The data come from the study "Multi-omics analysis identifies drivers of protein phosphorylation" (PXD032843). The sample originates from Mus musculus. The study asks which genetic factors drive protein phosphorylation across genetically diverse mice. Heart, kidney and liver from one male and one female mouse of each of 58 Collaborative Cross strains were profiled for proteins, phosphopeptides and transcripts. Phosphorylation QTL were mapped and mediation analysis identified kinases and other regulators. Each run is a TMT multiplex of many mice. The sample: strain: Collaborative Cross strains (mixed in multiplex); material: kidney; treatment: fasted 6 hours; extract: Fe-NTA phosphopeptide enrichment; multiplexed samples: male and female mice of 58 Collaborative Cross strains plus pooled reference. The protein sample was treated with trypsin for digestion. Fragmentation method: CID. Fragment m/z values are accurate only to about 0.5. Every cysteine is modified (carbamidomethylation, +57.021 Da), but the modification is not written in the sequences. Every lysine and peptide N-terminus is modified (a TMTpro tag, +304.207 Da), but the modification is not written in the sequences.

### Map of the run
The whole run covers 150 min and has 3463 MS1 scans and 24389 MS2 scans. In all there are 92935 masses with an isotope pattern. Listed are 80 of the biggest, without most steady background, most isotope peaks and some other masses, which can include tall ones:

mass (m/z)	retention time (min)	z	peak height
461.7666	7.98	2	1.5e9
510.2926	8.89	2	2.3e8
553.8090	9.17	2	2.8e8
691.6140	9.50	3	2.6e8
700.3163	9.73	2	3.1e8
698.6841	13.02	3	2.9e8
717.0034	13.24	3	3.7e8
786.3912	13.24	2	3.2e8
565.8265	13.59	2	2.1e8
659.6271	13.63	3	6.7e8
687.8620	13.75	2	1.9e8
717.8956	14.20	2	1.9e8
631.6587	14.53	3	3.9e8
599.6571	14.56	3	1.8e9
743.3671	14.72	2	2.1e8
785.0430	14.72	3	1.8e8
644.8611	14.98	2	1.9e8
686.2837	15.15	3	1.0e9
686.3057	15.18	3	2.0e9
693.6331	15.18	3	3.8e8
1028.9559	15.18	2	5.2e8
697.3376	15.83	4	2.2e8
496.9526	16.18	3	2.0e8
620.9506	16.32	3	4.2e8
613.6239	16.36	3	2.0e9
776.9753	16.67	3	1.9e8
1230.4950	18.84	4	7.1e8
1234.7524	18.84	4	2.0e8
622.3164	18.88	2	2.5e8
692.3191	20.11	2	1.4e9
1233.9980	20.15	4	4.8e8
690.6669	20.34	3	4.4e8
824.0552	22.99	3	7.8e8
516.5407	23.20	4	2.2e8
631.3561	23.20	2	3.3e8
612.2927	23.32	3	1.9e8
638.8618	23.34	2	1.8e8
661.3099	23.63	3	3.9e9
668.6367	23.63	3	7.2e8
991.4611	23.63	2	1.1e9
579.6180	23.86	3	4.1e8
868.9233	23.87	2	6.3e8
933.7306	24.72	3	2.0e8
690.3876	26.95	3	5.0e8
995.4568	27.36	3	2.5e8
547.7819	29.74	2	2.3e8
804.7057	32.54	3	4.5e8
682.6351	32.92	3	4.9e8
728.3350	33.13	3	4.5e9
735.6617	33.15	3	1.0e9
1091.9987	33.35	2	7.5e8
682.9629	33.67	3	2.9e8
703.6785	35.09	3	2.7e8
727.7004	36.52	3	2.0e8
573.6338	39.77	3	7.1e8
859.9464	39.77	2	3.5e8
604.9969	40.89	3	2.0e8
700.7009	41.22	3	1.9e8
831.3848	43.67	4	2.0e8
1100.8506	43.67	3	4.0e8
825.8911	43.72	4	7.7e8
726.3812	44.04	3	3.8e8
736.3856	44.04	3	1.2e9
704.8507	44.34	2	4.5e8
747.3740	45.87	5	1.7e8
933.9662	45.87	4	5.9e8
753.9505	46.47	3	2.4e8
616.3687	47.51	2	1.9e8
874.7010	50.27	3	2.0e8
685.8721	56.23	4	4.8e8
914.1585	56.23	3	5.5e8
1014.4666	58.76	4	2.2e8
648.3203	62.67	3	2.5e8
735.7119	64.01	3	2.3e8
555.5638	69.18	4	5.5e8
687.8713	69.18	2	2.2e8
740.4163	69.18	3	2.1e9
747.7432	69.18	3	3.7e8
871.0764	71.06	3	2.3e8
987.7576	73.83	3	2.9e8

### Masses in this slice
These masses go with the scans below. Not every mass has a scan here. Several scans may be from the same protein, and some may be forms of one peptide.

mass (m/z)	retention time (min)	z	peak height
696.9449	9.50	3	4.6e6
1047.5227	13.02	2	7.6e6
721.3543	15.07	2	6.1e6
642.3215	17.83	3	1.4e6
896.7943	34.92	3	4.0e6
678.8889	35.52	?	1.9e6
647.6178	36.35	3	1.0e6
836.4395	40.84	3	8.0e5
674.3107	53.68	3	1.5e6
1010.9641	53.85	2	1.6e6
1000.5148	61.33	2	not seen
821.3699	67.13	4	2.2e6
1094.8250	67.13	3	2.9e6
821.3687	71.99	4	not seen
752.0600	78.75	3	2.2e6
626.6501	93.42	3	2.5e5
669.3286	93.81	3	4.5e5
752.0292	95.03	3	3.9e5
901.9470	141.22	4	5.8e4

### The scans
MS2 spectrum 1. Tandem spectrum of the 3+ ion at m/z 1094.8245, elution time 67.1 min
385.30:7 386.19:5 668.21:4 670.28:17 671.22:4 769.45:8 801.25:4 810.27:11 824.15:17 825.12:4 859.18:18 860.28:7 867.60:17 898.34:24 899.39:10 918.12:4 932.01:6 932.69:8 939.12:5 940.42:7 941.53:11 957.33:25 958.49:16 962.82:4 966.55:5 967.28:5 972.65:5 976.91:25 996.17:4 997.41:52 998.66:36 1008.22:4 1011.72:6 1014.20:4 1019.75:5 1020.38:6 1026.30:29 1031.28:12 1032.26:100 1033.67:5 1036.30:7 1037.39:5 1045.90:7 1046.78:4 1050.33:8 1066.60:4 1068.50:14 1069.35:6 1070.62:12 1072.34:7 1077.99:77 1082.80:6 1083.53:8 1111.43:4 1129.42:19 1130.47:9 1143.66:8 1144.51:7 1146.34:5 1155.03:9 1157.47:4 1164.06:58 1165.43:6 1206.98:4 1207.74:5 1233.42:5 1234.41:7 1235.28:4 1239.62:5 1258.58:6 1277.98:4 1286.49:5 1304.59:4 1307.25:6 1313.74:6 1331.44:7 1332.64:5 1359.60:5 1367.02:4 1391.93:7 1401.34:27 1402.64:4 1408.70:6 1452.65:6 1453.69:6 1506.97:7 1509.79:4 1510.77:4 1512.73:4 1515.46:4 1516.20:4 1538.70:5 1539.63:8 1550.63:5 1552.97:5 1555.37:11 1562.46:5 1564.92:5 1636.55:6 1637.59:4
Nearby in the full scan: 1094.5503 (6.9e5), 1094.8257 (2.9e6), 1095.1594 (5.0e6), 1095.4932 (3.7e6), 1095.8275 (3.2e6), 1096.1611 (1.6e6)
First choice: YSDVEVPASVTGHSFASDGDSGTCS[+79.9663]PLR
Certainty: 0.90
Other possibilities: YSDVEVPASVTGHSFASDGDSGT[+79.9663]CSPLR (0.05)
Source protein: Alpha-adducin (Add1, Q9QYC0)
Interpreted peaks for the leading candidate:
b18++ 1077.99
b6 997.41
b16++ 976.91
y8 957.33
b5 898.34
y10 1129.42
b3 670.28
b14++ 867.60
b13++ 824.15
y8 13C 958.49
b18-H2O++ 1068.50
y10-H3PO4 1031.28
y15-NH3++ or y15-H2O++ 810.27
b5 13C 899.39
y10 13C 1130.47
b20-H2O++ or b20-NH3++ 1155.03
y20-H2O++ 1050.33
b4 769.45
y12 1331.44
y9 1072.34
y21-H3PO4++ 1045.90
y3 385.30
b11 1452.65
y15 1636.55
b11 13C 1453.69
y12-H3PO4 1233.42
y15-H3PO4 1538.70
y11-H3PO4 1146.34
b21++ 1206.98
y15 13C 1637.59
b12 13C 1510.77
b12 1509.79
b3 13C 671.22
y13-H3PO4 1304.59

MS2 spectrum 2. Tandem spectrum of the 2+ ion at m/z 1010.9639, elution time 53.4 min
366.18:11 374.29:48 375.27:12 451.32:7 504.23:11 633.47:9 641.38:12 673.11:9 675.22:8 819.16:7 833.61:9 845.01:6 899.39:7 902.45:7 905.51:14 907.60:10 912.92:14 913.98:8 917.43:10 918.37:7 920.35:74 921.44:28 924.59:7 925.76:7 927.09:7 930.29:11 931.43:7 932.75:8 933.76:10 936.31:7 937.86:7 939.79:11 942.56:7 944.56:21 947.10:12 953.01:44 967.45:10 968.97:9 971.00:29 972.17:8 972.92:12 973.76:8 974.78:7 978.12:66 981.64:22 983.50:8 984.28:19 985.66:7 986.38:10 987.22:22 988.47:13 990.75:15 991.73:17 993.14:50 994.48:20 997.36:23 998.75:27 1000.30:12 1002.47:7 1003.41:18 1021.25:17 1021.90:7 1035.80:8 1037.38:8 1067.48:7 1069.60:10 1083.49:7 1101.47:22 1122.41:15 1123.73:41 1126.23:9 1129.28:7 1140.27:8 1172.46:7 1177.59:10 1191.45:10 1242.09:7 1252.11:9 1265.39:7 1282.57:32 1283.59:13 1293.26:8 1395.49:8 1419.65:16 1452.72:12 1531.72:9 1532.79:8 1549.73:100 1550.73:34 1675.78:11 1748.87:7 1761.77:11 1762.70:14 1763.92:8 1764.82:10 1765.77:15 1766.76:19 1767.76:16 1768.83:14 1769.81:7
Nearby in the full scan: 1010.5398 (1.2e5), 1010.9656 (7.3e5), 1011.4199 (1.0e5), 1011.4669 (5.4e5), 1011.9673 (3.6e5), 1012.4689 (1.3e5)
First choice: S[+79.9663]PGLCSDSSLEESLR
Certainty: 0.99
Source protein: Zinc finger protein 318 (Znf318, Q99PP2)
Interpreted peaks:
y14 1549.73
y8 920.35
y14 13C 1550.73
y11 1282.57
y8 13C 921.44
b7 1101.47
b7-H3PO4 1003.41
b11-H3PO4 1419.65
y10 1122.41
y11 13C 1283.59
y13 1452.72
b4-H3PO4 641.38
y4 504.23
b6 986.38
b9-H3PO4 1177.59
y14-H2O 1531.72
y7 833.61
y5 633.47
y14-H2O 13C 1532.79
y12 1395.49
b7-H2O 1083.49
b14-H3PO4 1748.87
y8-H2O 902.45
b5 899.39

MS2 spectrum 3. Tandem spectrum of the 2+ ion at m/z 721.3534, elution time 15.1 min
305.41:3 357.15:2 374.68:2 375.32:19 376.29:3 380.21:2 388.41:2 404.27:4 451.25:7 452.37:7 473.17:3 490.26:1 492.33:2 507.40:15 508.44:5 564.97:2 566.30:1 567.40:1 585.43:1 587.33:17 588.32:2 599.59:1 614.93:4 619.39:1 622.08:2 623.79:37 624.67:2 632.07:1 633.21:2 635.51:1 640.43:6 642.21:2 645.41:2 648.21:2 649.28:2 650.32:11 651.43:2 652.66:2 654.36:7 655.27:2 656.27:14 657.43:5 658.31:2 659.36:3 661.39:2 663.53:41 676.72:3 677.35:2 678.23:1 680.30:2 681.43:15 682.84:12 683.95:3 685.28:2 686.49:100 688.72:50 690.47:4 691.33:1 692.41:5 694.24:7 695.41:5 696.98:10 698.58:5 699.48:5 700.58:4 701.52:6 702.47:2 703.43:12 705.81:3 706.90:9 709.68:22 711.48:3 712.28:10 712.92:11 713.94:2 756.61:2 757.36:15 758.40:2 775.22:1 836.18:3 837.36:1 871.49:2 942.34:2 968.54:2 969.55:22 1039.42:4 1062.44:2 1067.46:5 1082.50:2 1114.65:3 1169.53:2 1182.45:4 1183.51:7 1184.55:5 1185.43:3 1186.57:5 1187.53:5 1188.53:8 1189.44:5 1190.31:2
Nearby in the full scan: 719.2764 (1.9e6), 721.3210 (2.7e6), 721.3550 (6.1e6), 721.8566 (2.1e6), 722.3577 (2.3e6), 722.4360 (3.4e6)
First choice: PANS[+79.9663]TPDLSR
Certainty: 0.50
Other possibilities: PANST[+79.9663]PDLSR (0.40)
Source protein: Tyrosine-protein phosphatase non-receptor type 21 (Ptpn21, Q62136)
Interpreted peaks for the leading candidate:
y6 688.72
y8 or b7-H3PO4 969.55
y3 375.32
b3 or y5 587.33
y7-H3PO4 or b5-H3PO4 757.36
b4-H3PO4 656.27
precursor-H2O++ 712.28
b7 1067.46
b4-H3PO4 13C 657.43
y3 13C 376.29
y8-H3PO4 871.49
b9-H3PO4 1169.53

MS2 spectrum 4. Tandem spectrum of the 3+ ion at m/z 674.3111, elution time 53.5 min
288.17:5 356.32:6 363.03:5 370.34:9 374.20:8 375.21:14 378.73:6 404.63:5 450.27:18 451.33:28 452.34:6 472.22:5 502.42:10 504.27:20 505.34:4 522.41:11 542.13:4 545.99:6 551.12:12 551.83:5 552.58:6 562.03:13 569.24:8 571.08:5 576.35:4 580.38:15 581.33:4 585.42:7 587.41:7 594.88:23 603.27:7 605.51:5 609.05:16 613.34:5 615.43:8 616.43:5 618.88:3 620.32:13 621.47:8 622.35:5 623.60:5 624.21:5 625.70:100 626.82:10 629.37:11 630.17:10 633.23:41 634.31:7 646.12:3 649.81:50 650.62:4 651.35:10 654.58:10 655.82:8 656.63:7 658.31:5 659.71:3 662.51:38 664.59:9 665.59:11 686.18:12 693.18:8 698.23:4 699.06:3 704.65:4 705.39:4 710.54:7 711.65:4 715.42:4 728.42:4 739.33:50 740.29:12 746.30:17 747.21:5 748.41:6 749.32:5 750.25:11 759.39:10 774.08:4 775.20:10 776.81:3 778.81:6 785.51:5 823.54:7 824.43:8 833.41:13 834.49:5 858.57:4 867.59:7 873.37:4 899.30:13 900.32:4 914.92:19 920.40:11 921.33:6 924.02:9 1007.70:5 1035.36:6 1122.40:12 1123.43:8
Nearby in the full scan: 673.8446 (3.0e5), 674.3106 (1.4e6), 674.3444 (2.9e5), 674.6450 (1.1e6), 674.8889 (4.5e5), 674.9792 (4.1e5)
Same neutral mass as scan 2, at another charge and at about the same time. The peaks in common include that scan's b5, y4, y5, y7, y8 and y10.
First choice: S[+79.9663]PGLCSDSSLEESLR
Certainty: 0.99
Source protein: Zinc finger protein 318 (Znf318, Q99PP2)
Interpreted peaks:
b4 739.33
y5 633.23
b8++ 594.88
y4 504.27
b14-H2O++ 914.92
b5++ 450.27
y6 746.30
y3 375.21
b5 899.30
y10++ 562.03
y7 833.41
y10 1122.40
b7++ or b2-H2O 551.12
b4 13C 740.29
b11-H2O++ 750.25
b9-H2O++ 629.37
y8 920.40
b11++ 759.39
b7-H3PO4++ 502.42
y14++ or b12-H3PO4++ 775.20
b14++ 924.02
y10 13C 1123.43
b2 569.24
y5 13C 634.31
y9 1035.36
y8 13C 921.33
b1 472.22
y7 13C 834.49
y2 288.17
y6 13C 747.21
y12++ 698.23
b5 13C 900.32
y4 13C 505.34

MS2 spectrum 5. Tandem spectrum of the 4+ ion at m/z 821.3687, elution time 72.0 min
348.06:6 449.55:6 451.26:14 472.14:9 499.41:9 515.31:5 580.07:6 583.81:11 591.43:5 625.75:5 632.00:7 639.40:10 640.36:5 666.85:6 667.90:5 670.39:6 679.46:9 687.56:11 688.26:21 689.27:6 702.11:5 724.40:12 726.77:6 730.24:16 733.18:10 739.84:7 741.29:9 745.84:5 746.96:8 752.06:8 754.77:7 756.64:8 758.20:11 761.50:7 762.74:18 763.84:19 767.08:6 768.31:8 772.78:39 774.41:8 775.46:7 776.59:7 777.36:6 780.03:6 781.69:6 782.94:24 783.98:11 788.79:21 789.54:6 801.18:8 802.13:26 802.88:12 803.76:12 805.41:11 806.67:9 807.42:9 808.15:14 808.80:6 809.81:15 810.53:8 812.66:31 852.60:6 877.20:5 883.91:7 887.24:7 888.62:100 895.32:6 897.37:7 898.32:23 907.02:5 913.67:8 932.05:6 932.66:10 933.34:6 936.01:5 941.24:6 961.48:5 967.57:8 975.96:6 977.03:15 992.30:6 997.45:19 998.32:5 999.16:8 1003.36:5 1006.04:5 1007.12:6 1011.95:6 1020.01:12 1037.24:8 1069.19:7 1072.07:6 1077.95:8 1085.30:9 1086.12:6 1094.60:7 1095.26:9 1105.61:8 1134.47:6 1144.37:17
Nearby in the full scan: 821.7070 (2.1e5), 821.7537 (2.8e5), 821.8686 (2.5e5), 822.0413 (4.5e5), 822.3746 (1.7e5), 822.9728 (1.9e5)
First choice: YSDVEVPAS[+79.9663]VTGHSFASDGDSGTCSPLR
Certainty: 0.45
Other possibilities: YSDVEVPASVTGHS[+79.9663]FASDGDSGTCSPLR (0.15); YSDVEVPASVTGHSFASDGDSGTCS[+79.9663]PLR (0.15); YSDVEVPASVTGHSFASDGDS[+79.9663]GTCSPLR (0.10); something else (0.15)
Source protein: Alpha-adducin (Add1, Q9QYC0)
Interpreted peaks for the leading candidate:
b5 or b14-H2O++ 898.32
b6 997.45
y6 733.18
y4 472.14
y21++ 1095.26
b3 670.39
y19++ 975.96
b15-H3PO4++ 932.05
b6 13C 998.32

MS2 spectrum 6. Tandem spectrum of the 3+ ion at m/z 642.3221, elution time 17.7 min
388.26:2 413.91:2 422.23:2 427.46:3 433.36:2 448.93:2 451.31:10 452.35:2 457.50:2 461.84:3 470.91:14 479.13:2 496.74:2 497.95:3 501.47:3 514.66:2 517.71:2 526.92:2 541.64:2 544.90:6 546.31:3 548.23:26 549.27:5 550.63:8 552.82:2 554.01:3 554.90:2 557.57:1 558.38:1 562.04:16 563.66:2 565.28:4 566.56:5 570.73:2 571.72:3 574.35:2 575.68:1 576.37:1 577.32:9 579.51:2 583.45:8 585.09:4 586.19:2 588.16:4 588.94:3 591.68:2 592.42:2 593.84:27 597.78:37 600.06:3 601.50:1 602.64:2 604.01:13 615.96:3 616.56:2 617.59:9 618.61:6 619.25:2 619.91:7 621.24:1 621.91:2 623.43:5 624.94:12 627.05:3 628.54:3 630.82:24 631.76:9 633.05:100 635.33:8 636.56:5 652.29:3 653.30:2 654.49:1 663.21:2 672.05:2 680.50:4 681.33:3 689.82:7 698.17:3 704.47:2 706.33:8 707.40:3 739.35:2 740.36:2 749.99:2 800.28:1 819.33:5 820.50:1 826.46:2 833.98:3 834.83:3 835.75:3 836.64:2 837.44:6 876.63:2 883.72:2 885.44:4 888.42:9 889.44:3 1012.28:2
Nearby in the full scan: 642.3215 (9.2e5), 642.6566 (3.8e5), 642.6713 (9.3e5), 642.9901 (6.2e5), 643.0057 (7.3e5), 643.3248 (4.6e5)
First choice: ELS[+79.9663]PSNSSSSNK
Certainty: 0.65
Other possibilities: ELSPS[+79.9663]NSSSSNK (0.20); ELSPSNS[+79.9663]SSSNK (0.10)
Source protein: Zinc finger protein 318 (Znf318, Q99PP2)
Interpreted peaks for the leading candidate:
y9-H2O++ or y9-NH3++ 597.78
b8++ 593.84
y1 451.31
y3-NH3 635.33
b7++ 550.63
y2 565.28
y4 739.35
y1 13C 452.35

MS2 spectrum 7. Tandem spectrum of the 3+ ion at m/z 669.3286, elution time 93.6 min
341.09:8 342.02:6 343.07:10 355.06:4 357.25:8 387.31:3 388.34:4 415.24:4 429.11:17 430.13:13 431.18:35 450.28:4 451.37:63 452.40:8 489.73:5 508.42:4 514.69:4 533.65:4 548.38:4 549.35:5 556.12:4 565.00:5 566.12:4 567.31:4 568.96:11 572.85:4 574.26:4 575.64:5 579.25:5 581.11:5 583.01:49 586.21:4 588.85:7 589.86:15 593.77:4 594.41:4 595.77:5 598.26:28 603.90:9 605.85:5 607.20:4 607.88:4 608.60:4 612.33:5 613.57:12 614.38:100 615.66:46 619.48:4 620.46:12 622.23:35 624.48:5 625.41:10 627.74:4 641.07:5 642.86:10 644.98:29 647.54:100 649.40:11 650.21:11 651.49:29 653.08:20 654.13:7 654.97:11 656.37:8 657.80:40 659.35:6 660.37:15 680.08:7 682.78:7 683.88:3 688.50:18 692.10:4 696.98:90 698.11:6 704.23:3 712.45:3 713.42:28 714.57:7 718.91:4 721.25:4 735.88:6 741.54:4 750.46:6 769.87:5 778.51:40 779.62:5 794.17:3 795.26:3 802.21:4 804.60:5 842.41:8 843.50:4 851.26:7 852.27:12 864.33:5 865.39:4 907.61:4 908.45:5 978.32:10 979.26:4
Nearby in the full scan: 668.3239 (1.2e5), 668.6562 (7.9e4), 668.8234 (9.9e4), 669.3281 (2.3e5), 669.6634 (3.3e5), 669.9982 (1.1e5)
First choice: S[+79.9663]FMNNWEVYK
Certainty: 0.90
Source protein: ATP-dependent 6-phosphofructokinase, muscle type (Pfkm, P47857)
Interpreted peaks:
y2 614.38
b7++ 647.54
b8++ 696.98
y1 451.37
b6++ 583.01
b9++ 778.51
y3 713.42
b7-H3PO4++ 598.26
b5 978.32
y1 13C 452.40
y4 842.41
y3 13C 714.57
b3 750.46
b4 864.33
y4 13C 843.50
b5 13C 979.26

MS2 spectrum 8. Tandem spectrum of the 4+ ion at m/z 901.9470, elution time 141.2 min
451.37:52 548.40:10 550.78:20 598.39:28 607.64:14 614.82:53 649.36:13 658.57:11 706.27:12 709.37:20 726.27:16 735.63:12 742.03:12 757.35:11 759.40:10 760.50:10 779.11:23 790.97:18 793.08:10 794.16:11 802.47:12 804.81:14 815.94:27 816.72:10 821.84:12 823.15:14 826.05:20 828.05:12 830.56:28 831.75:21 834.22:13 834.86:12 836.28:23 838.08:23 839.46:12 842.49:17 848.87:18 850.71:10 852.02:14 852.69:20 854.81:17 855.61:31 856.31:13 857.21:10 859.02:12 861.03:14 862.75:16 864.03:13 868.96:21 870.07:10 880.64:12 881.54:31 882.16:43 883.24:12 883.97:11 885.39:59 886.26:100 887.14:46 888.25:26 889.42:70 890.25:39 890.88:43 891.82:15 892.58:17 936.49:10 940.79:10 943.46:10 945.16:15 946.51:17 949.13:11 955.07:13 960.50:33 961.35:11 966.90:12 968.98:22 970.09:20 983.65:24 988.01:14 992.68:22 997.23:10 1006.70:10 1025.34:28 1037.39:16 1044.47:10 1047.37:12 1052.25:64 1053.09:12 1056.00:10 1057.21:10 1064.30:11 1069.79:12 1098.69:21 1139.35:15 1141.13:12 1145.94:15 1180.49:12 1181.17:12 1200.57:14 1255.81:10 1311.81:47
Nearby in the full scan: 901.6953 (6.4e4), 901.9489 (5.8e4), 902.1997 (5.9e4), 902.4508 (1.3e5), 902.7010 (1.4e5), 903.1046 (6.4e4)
First choice: RVSM[+15.9949]ILQS[+79.9663]PAFCEELESMIQEQFK
Certainty: 0.90
Other possibilities: RVS[+79.9663]M[+15.9949]ILQSPAFCEELESMIQEQFK (0.05)
Source protein: Alpha-adducin (Add1, Q9QYC0)
Interpreted peaks for the leading candidate:
y1 451.37
b19++ 1311.81
b13++ 960.50
y4 855.61
y2 598.39
b14++ 1025.34
y5 983.65
y16++ or b16++ 1145.94
y13++ 988.01

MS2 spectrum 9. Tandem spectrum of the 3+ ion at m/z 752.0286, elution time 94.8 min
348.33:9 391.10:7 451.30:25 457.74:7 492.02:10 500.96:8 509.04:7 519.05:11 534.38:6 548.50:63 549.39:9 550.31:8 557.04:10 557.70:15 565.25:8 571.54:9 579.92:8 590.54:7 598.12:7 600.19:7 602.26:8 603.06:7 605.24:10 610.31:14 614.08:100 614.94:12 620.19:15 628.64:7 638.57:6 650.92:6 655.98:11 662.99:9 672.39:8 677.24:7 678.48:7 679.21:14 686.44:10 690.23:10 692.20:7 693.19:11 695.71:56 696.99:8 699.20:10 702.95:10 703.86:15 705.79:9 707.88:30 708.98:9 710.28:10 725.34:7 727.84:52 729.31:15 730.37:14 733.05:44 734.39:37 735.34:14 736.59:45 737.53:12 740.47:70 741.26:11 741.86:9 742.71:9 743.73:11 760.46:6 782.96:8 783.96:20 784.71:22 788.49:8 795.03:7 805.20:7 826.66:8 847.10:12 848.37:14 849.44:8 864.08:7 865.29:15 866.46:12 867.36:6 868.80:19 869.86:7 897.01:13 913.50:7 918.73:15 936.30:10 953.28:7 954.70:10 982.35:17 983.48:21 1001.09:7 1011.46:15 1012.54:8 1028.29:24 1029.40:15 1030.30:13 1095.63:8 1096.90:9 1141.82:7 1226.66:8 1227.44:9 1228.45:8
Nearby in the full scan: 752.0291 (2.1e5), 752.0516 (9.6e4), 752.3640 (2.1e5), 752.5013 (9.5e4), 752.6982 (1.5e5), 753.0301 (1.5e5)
First choice: AQS[+79.9663]LESLIYMNTQTDR
Certainty: 0.95
Source protein: Sciellin (Scel, Q9EQG3)
Interpreted peaks:
b8++ 614.08
b9++ 695.71
y6 734.39
y8 1028.29
b6-H2O 982.35
y8 13C 1029.40
y5 620.19
y7 865.29
y6 13C 735.34
y4 519.05
b9-H2O++ or b4-H3PO4 686.44
y9++ 571.54
b8 1226.66
y5-H2O 602.26
y3 391.10
b5 913.50

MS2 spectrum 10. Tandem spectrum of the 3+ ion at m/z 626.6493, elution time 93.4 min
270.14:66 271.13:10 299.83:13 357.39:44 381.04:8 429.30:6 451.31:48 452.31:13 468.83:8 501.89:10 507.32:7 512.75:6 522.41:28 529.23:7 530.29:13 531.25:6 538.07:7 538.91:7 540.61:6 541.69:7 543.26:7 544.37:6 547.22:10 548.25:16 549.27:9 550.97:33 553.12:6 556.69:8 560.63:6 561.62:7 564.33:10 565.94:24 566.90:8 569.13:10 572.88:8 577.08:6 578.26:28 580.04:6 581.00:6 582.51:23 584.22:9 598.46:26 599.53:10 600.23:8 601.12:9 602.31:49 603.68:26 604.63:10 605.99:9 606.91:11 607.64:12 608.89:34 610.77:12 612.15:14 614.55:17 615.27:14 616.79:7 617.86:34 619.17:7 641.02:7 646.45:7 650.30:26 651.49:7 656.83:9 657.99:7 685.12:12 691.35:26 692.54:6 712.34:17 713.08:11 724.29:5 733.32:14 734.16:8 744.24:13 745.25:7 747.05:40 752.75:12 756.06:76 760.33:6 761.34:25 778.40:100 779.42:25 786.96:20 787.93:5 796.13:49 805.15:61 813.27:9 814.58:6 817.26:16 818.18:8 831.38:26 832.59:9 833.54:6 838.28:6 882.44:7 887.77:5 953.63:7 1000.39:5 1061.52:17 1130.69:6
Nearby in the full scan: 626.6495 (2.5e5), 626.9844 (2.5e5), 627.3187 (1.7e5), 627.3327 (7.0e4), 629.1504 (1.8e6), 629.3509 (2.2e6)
First choice: SWLSPSVS[+79.9663]PPVSPGP
Certainty: 0.85
Other possibilities: SWLSPS[+79.9663]VSPPVSPGP (0.05)
Source protein: Cyanocobalamin reductase / alkylcobalamin dealkylase (Mmachc, Q9CZD0)
Interpreted peaks for the leading candidate:
b4 778.40
b12-H3PO4++ 756.06
y3 270.14
b12++ 805.15
b12-H2O++ 796.13
b7-H2O++ 522.41
b2 578.26
b3 691.35
y7 650.30
b4 13C 779.42
b11++ 761.34
b8-H3PO4++ 565.94
b7 1061.52
b11-H3PO4++ or b10++ 712.34
y8 817.26
b8++ 615.27
b8-H2O++ 605.99
y8 13C 818.18
y7 13C 651.49
b3 13C 692.54

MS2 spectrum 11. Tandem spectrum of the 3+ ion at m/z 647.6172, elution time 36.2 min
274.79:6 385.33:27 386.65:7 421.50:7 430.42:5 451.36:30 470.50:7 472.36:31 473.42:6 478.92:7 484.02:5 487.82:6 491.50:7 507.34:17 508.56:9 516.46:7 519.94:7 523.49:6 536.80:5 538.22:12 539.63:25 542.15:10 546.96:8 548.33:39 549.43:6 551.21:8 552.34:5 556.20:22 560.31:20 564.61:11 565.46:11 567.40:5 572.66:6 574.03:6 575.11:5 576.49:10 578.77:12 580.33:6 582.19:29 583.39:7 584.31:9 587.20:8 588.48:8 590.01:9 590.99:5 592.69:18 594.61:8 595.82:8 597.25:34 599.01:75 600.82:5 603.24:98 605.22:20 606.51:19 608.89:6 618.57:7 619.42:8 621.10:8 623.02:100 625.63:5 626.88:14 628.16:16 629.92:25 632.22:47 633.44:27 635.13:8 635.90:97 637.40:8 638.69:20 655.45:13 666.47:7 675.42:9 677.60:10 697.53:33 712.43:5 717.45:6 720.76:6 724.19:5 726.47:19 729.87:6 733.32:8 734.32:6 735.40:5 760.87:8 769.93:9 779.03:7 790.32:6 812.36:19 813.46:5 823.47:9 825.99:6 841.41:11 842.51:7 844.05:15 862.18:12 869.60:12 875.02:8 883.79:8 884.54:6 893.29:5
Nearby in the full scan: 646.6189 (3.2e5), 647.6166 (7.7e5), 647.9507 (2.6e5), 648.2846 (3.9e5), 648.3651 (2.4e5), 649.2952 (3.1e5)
First choice: SFASDGDS[+79.9663]GTCSPLR
Certainty: 0.90
Source protein: Alpha-adducin (Add1, Q9QYC0)
Interpreted peaks:
y11++ 623.02
y5 632.22
b4 697.53
y4 472.36
y3 385.33
b10-H3PO4++ 606.51
b5 812.36
b11-H2O++ or y14-H3PO4++ 726.47
b10++ 655.45
b6 869.60
y10++ 565.46
b8++ 576.49
y6 733.32
y4 13C 473.42
b5 13C 813.46

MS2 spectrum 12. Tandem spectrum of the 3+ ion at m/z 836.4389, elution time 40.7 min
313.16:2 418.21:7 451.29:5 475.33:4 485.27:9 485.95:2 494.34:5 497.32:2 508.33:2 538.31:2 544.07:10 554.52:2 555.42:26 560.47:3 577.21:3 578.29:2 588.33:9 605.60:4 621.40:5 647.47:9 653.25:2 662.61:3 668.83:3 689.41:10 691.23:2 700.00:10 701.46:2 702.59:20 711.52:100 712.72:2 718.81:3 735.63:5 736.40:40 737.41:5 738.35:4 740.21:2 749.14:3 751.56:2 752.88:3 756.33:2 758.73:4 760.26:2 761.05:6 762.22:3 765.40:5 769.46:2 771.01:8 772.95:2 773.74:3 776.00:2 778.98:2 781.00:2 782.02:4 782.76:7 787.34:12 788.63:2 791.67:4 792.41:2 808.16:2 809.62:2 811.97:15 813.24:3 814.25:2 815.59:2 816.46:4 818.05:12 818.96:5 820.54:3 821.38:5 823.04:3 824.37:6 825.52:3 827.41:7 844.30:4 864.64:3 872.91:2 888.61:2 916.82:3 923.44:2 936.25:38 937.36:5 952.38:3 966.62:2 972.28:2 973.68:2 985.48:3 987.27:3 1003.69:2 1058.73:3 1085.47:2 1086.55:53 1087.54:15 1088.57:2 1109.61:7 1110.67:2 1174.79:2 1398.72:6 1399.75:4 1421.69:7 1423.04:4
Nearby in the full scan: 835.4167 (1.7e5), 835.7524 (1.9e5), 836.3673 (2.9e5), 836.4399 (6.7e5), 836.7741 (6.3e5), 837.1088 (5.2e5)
First choice: SPPDQSAVPNTPPST[+79.9663]PVK
Certainty: 0.80
Other possibilities: SPPDQSAVPNTPPS[+79.9663]TPVK (0.20)
Source protein: Alpha-adducin (Add1, Q9QYC0)
Interpreted peaks for the leading candidate:
y10++ 711.52
b8 1086.55
y7++ 555.42
y10-H2O++ 702.59
b8 13C 1087.54
y12-H2O++ 787.34
b8++ 544.07
b11++ 700.00
y3 647.47
y7 1109.61
y10 1421.69
y11++ 761.05
b11 1398.72
y1 451.29
b11 13C 1399.75
b4 701.46
y7 13C 1110.67

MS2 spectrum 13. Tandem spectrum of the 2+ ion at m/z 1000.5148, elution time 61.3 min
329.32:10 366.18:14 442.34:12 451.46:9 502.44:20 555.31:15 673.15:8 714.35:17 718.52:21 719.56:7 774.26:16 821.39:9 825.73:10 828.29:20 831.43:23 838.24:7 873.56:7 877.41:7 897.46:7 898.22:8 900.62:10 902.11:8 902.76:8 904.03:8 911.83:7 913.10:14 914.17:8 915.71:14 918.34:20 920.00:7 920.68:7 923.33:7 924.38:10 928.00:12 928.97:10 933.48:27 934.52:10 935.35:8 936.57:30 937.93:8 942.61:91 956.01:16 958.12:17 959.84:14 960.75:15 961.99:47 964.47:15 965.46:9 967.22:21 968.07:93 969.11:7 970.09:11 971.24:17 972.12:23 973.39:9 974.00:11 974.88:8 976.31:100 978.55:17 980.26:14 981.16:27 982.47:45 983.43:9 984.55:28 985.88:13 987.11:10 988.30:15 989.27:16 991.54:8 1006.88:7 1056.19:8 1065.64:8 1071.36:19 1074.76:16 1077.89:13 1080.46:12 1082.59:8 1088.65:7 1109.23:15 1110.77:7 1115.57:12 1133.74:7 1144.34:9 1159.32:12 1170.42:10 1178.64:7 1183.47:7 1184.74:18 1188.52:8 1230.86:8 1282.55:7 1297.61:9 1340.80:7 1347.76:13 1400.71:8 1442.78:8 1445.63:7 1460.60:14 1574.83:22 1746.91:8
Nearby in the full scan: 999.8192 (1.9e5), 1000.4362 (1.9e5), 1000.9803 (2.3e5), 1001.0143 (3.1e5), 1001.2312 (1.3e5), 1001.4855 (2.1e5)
First choice: HLYISS[+79.9663]SNPDLITR
Certainty: 0.60
Other possibilities: HLYISSS[+79.9663]NPDLITR (0.40)
Source protein: Tyrosine-protein phosphatase non-receptor type 21 (Ptpn21, Q62136)
Interpreted peaks for the leading candidate:
y9-H3PO4 984.55
b4 831.43
b3 718.52
y4 502.44
y7 828.29
b5 918.34
y10-H3PO4 1071.36
y11-H3PO4 1184.74
y6 714.35
b2 555.31
y13-H3PO4 1460.60
y12-H3PO4 1347.76
b1 442.34
precursor-H2O++ 991.54
b10-H3PO4 1400.71
b8-H3PO4 1188.52
y9 1082.59
b3 13C 719.56
y12 1445.63
y11 1282.55
y8-H2O 897.46

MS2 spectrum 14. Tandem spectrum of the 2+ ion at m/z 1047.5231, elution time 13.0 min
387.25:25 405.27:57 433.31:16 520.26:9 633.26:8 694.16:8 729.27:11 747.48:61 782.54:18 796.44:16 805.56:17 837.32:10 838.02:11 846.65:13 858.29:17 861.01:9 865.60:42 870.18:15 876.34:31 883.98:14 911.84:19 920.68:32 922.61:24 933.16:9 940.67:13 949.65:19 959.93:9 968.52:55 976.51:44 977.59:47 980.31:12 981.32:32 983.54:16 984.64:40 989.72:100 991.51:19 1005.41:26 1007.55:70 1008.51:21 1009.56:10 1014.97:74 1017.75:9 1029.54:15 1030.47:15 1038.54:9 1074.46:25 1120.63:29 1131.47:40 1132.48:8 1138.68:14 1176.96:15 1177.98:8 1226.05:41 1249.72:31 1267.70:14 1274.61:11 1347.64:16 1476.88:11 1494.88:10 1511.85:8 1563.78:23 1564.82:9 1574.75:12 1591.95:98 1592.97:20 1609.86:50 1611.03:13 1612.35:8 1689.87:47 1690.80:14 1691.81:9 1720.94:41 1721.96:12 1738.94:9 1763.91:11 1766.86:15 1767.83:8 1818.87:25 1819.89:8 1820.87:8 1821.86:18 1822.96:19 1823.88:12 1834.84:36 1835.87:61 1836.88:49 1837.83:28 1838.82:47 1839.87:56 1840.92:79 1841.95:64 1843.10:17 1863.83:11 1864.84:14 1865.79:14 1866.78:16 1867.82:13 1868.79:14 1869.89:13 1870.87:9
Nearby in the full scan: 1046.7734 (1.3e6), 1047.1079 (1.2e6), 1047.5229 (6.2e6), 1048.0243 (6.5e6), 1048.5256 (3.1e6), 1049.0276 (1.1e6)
First choice: QKGS[+79.9663]EENLDETR
Certainty: 0.55
Other possibilities: QKGSEENLDET[+79.9663]R (0.45)
Source protein: Alpha-adducin (Add1, Q9QYC0)
Interpreted peaks for the leading candidate:
b9-H3PO4 1591.95
y6 747.48
y3 or a1 405.27
b9 1689.87
b2 865.60
b10-H3PO4 1720.94
y10-H3PO4 1131.47
b6-H3PO4 1249.72
y7 876.34
b5-H3PO4 1120.63
y8 1005.41
y9-H3PO4 1074.46
y3-H2O 387.25
b10 1818.87
b3 922.61
y11-H3PO4 1563.78
b9-H3PO4 13C 1592.97
b11-H3PO4 13C 1822.96
b4-H3PO4 991.51
b11-H3PO4 1821.86
b1 433.31
b9-H3PO4++ 796.44
b6 1347.64
b9 13C 1690.80
b8 1574.75
b10-H3PO4 13C 1721.96
b8-H3PO4 1476.88
precursor-H2O++ 1038.54
b10-H3PO4++ 861.01
y11-H3PO4 13C 1564.82
y4 520.26
b10 13C 1819.89
y5 633.26
y10-H3PO4 13C 1132.48

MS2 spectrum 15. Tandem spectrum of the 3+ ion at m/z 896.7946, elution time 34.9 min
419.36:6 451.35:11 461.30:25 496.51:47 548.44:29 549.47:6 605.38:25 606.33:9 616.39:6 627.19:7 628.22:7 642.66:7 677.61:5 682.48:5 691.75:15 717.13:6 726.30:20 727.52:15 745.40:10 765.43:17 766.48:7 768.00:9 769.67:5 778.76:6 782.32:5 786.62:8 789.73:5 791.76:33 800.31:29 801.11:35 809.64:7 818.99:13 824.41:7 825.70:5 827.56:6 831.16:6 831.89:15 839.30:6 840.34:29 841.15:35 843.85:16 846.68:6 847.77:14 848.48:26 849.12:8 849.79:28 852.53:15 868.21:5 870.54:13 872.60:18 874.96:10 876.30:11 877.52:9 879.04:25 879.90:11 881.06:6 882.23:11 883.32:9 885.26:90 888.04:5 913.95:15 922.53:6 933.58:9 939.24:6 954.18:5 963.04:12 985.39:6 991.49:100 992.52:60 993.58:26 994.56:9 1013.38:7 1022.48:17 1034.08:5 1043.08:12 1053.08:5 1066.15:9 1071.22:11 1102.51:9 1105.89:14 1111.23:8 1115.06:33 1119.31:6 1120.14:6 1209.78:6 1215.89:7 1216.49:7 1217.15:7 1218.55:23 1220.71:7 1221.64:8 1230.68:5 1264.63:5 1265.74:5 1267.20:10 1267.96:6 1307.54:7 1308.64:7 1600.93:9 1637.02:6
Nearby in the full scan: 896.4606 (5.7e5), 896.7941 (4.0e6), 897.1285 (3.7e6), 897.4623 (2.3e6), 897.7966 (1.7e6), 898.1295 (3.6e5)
First choice: RPSVTQGT[+79.9663]GLSTQPECGPK
Certainty: 0.75
Other possibilities: RPSVT[+79.9663]QGTGLSTQPECGPK (0.10); RPS[+79.9663]VTQGTGLSTQPECGPK (0.05); RPSVTQGTGLS[+79.9663]TQPECGPK (0.05)
Source protein: Non-lysosomal glucosylceramidase (Gba2, Q69ZF3)
Interpreted peaks for the leading candidate:
y6 991.49
y6 13C 992.52
y6++ 496.51
y2 548.44
y3 605.38
b1 461.30
y4 765.43
y16++ or b17-H3PO4++ 1022.48
b10++ 691.75
b17++ 1071.22
y1 451.35
y17++ 1066.15
y7-NH3 1102.51
b14-H3PO4++ 849.12
y13-H3PO4++ 809.64
y4 13C 766.48
y8 1220.71
b5-H2O 827.56
y2 13C 549.47
y14++ 922.53

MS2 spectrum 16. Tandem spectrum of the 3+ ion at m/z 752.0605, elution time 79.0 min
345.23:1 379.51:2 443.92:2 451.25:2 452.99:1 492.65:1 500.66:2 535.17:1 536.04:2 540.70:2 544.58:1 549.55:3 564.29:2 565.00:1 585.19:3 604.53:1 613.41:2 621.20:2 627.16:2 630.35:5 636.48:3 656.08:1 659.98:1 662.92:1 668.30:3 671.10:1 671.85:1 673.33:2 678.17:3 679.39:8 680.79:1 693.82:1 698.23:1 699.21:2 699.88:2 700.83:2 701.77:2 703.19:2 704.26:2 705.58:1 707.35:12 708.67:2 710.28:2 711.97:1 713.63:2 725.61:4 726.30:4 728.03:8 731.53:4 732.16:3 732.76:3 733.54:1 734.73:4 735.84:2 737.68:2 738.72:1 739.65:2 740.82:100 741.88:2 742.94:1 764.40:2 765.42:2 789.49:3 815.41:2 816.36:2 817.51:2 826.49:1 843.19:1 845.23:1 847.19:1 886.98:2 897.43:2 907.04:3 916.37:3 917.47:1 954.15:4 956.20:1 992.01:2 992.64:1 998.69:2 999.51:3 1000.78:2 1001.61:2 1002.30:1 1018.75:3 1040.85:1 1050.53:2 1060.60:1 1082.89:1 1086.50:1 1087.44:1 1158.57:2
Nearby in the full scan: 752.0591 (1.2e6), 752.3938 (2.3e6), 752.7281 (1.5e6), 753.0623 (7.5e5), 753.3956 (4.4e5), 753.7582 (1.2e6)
First choice: RNS[+79.9663]IEIAGLTHGFEGLR
Certainty: 0.99
Source protein: Tyrosine-protein phosphatase non-receptor type 21 (Ptpn21, Q62136)
Interpreted peaks:
b6-H3PO4 999.51
y6 678.17
y8 916.37
b8++ 613.41
y7 815.41
b5-H3PO4++ 443.92
y8 13C 917.47

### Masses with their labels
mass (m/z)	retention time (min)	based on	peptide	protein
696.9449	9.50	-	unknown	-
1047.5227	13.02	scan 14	QKGS[+79.9663]EENLDETR (site uncertain)	Add1
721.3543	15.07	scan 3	PANS[+79.9663]TPDLSR (site uncertain)	Ptpn21
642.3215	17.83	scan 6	ELS[+79.9663]PSNSSSSNK (site uncertain)	Znf318
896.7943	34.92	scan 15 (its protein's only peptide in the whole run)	RPSVTQGT[+79.9663]GLSTQPECGPK (site uncertain)	Gba2 (rests on one peptide)
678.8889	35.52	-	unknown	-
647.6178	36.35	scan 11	SFASDGDS[+79.9663]GTCSPLR	Add1
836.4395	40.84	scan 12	SPPDQSAVPNTPPST[+79.9663]PVK (site uncertain)	Add1
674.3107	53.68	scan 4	S[+79.9663]PGLCSDSSLEESLR	Znf318
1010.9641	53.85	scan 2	S[+79.9663]PGLCSDSSLEESLR	Znf318
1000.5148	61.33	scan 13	HLYISS[+79.9663]SNPDLITR (site uncertain)	Ptpn21
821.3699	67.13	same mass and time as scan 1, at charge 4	YSDVEVPASVTGHSFASDGDSGTCS[+79.9663]PLR (site uncertain)	Add1
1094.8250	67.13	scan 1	YSDVEVPASVTGHSFASDGDSGTCS[+79.9663]PLR (site uncertain)	Add1
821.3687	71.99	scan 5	YSDVEVPAS[+79.9663]VTGHSFASDGDSGTCSPLR (site uncertain)	Add1
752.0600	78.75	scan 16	RNS[+79.9663]IEIAGLTHGFEGLR	Ptpn21
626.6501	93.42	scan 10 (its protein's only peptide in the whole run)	SWLSPSVS[+79.9663]PPVSPGP (site uncertain)	Mmachc (rests on one peptide)
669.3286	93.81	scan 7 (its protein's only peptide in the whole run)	S[+79.9663]FMNNWEVYK	Pfkm (rests on one peptide)
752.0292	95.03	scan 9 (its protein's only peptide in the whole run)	AQS[+79.9663]LESLIYMNTQTDR	Scel (rests on one peptide)
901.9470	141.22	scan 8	RVSM[+15.9949]ILQS[+79.9663]PAFCEELESMIQEQFK (site uncertain)	Add1

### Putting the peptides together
- Scans 1, 5, 8, 11, 12 and 14: 5 peptides of Alpha-adducin (Add1, Q9QYC0). These scans cover residues 57-80, 407-434, 583-594 and 600-617 of its 735 residues.
- Scans 2, 4 and 6: 2 peptides of Zinc finger protein 318 (Znf318, Q99PP2). These scans cover residues 167-181 and 1036-1047 of its 2237 residues.
- Scans 3, 13 and 16: 3 peptides of Tyrosine-protein phosphatase non-receptor type 21 (Ptpn21, Q62136). These scans cover residues 574-597 and 635-651 of its 1176 residues.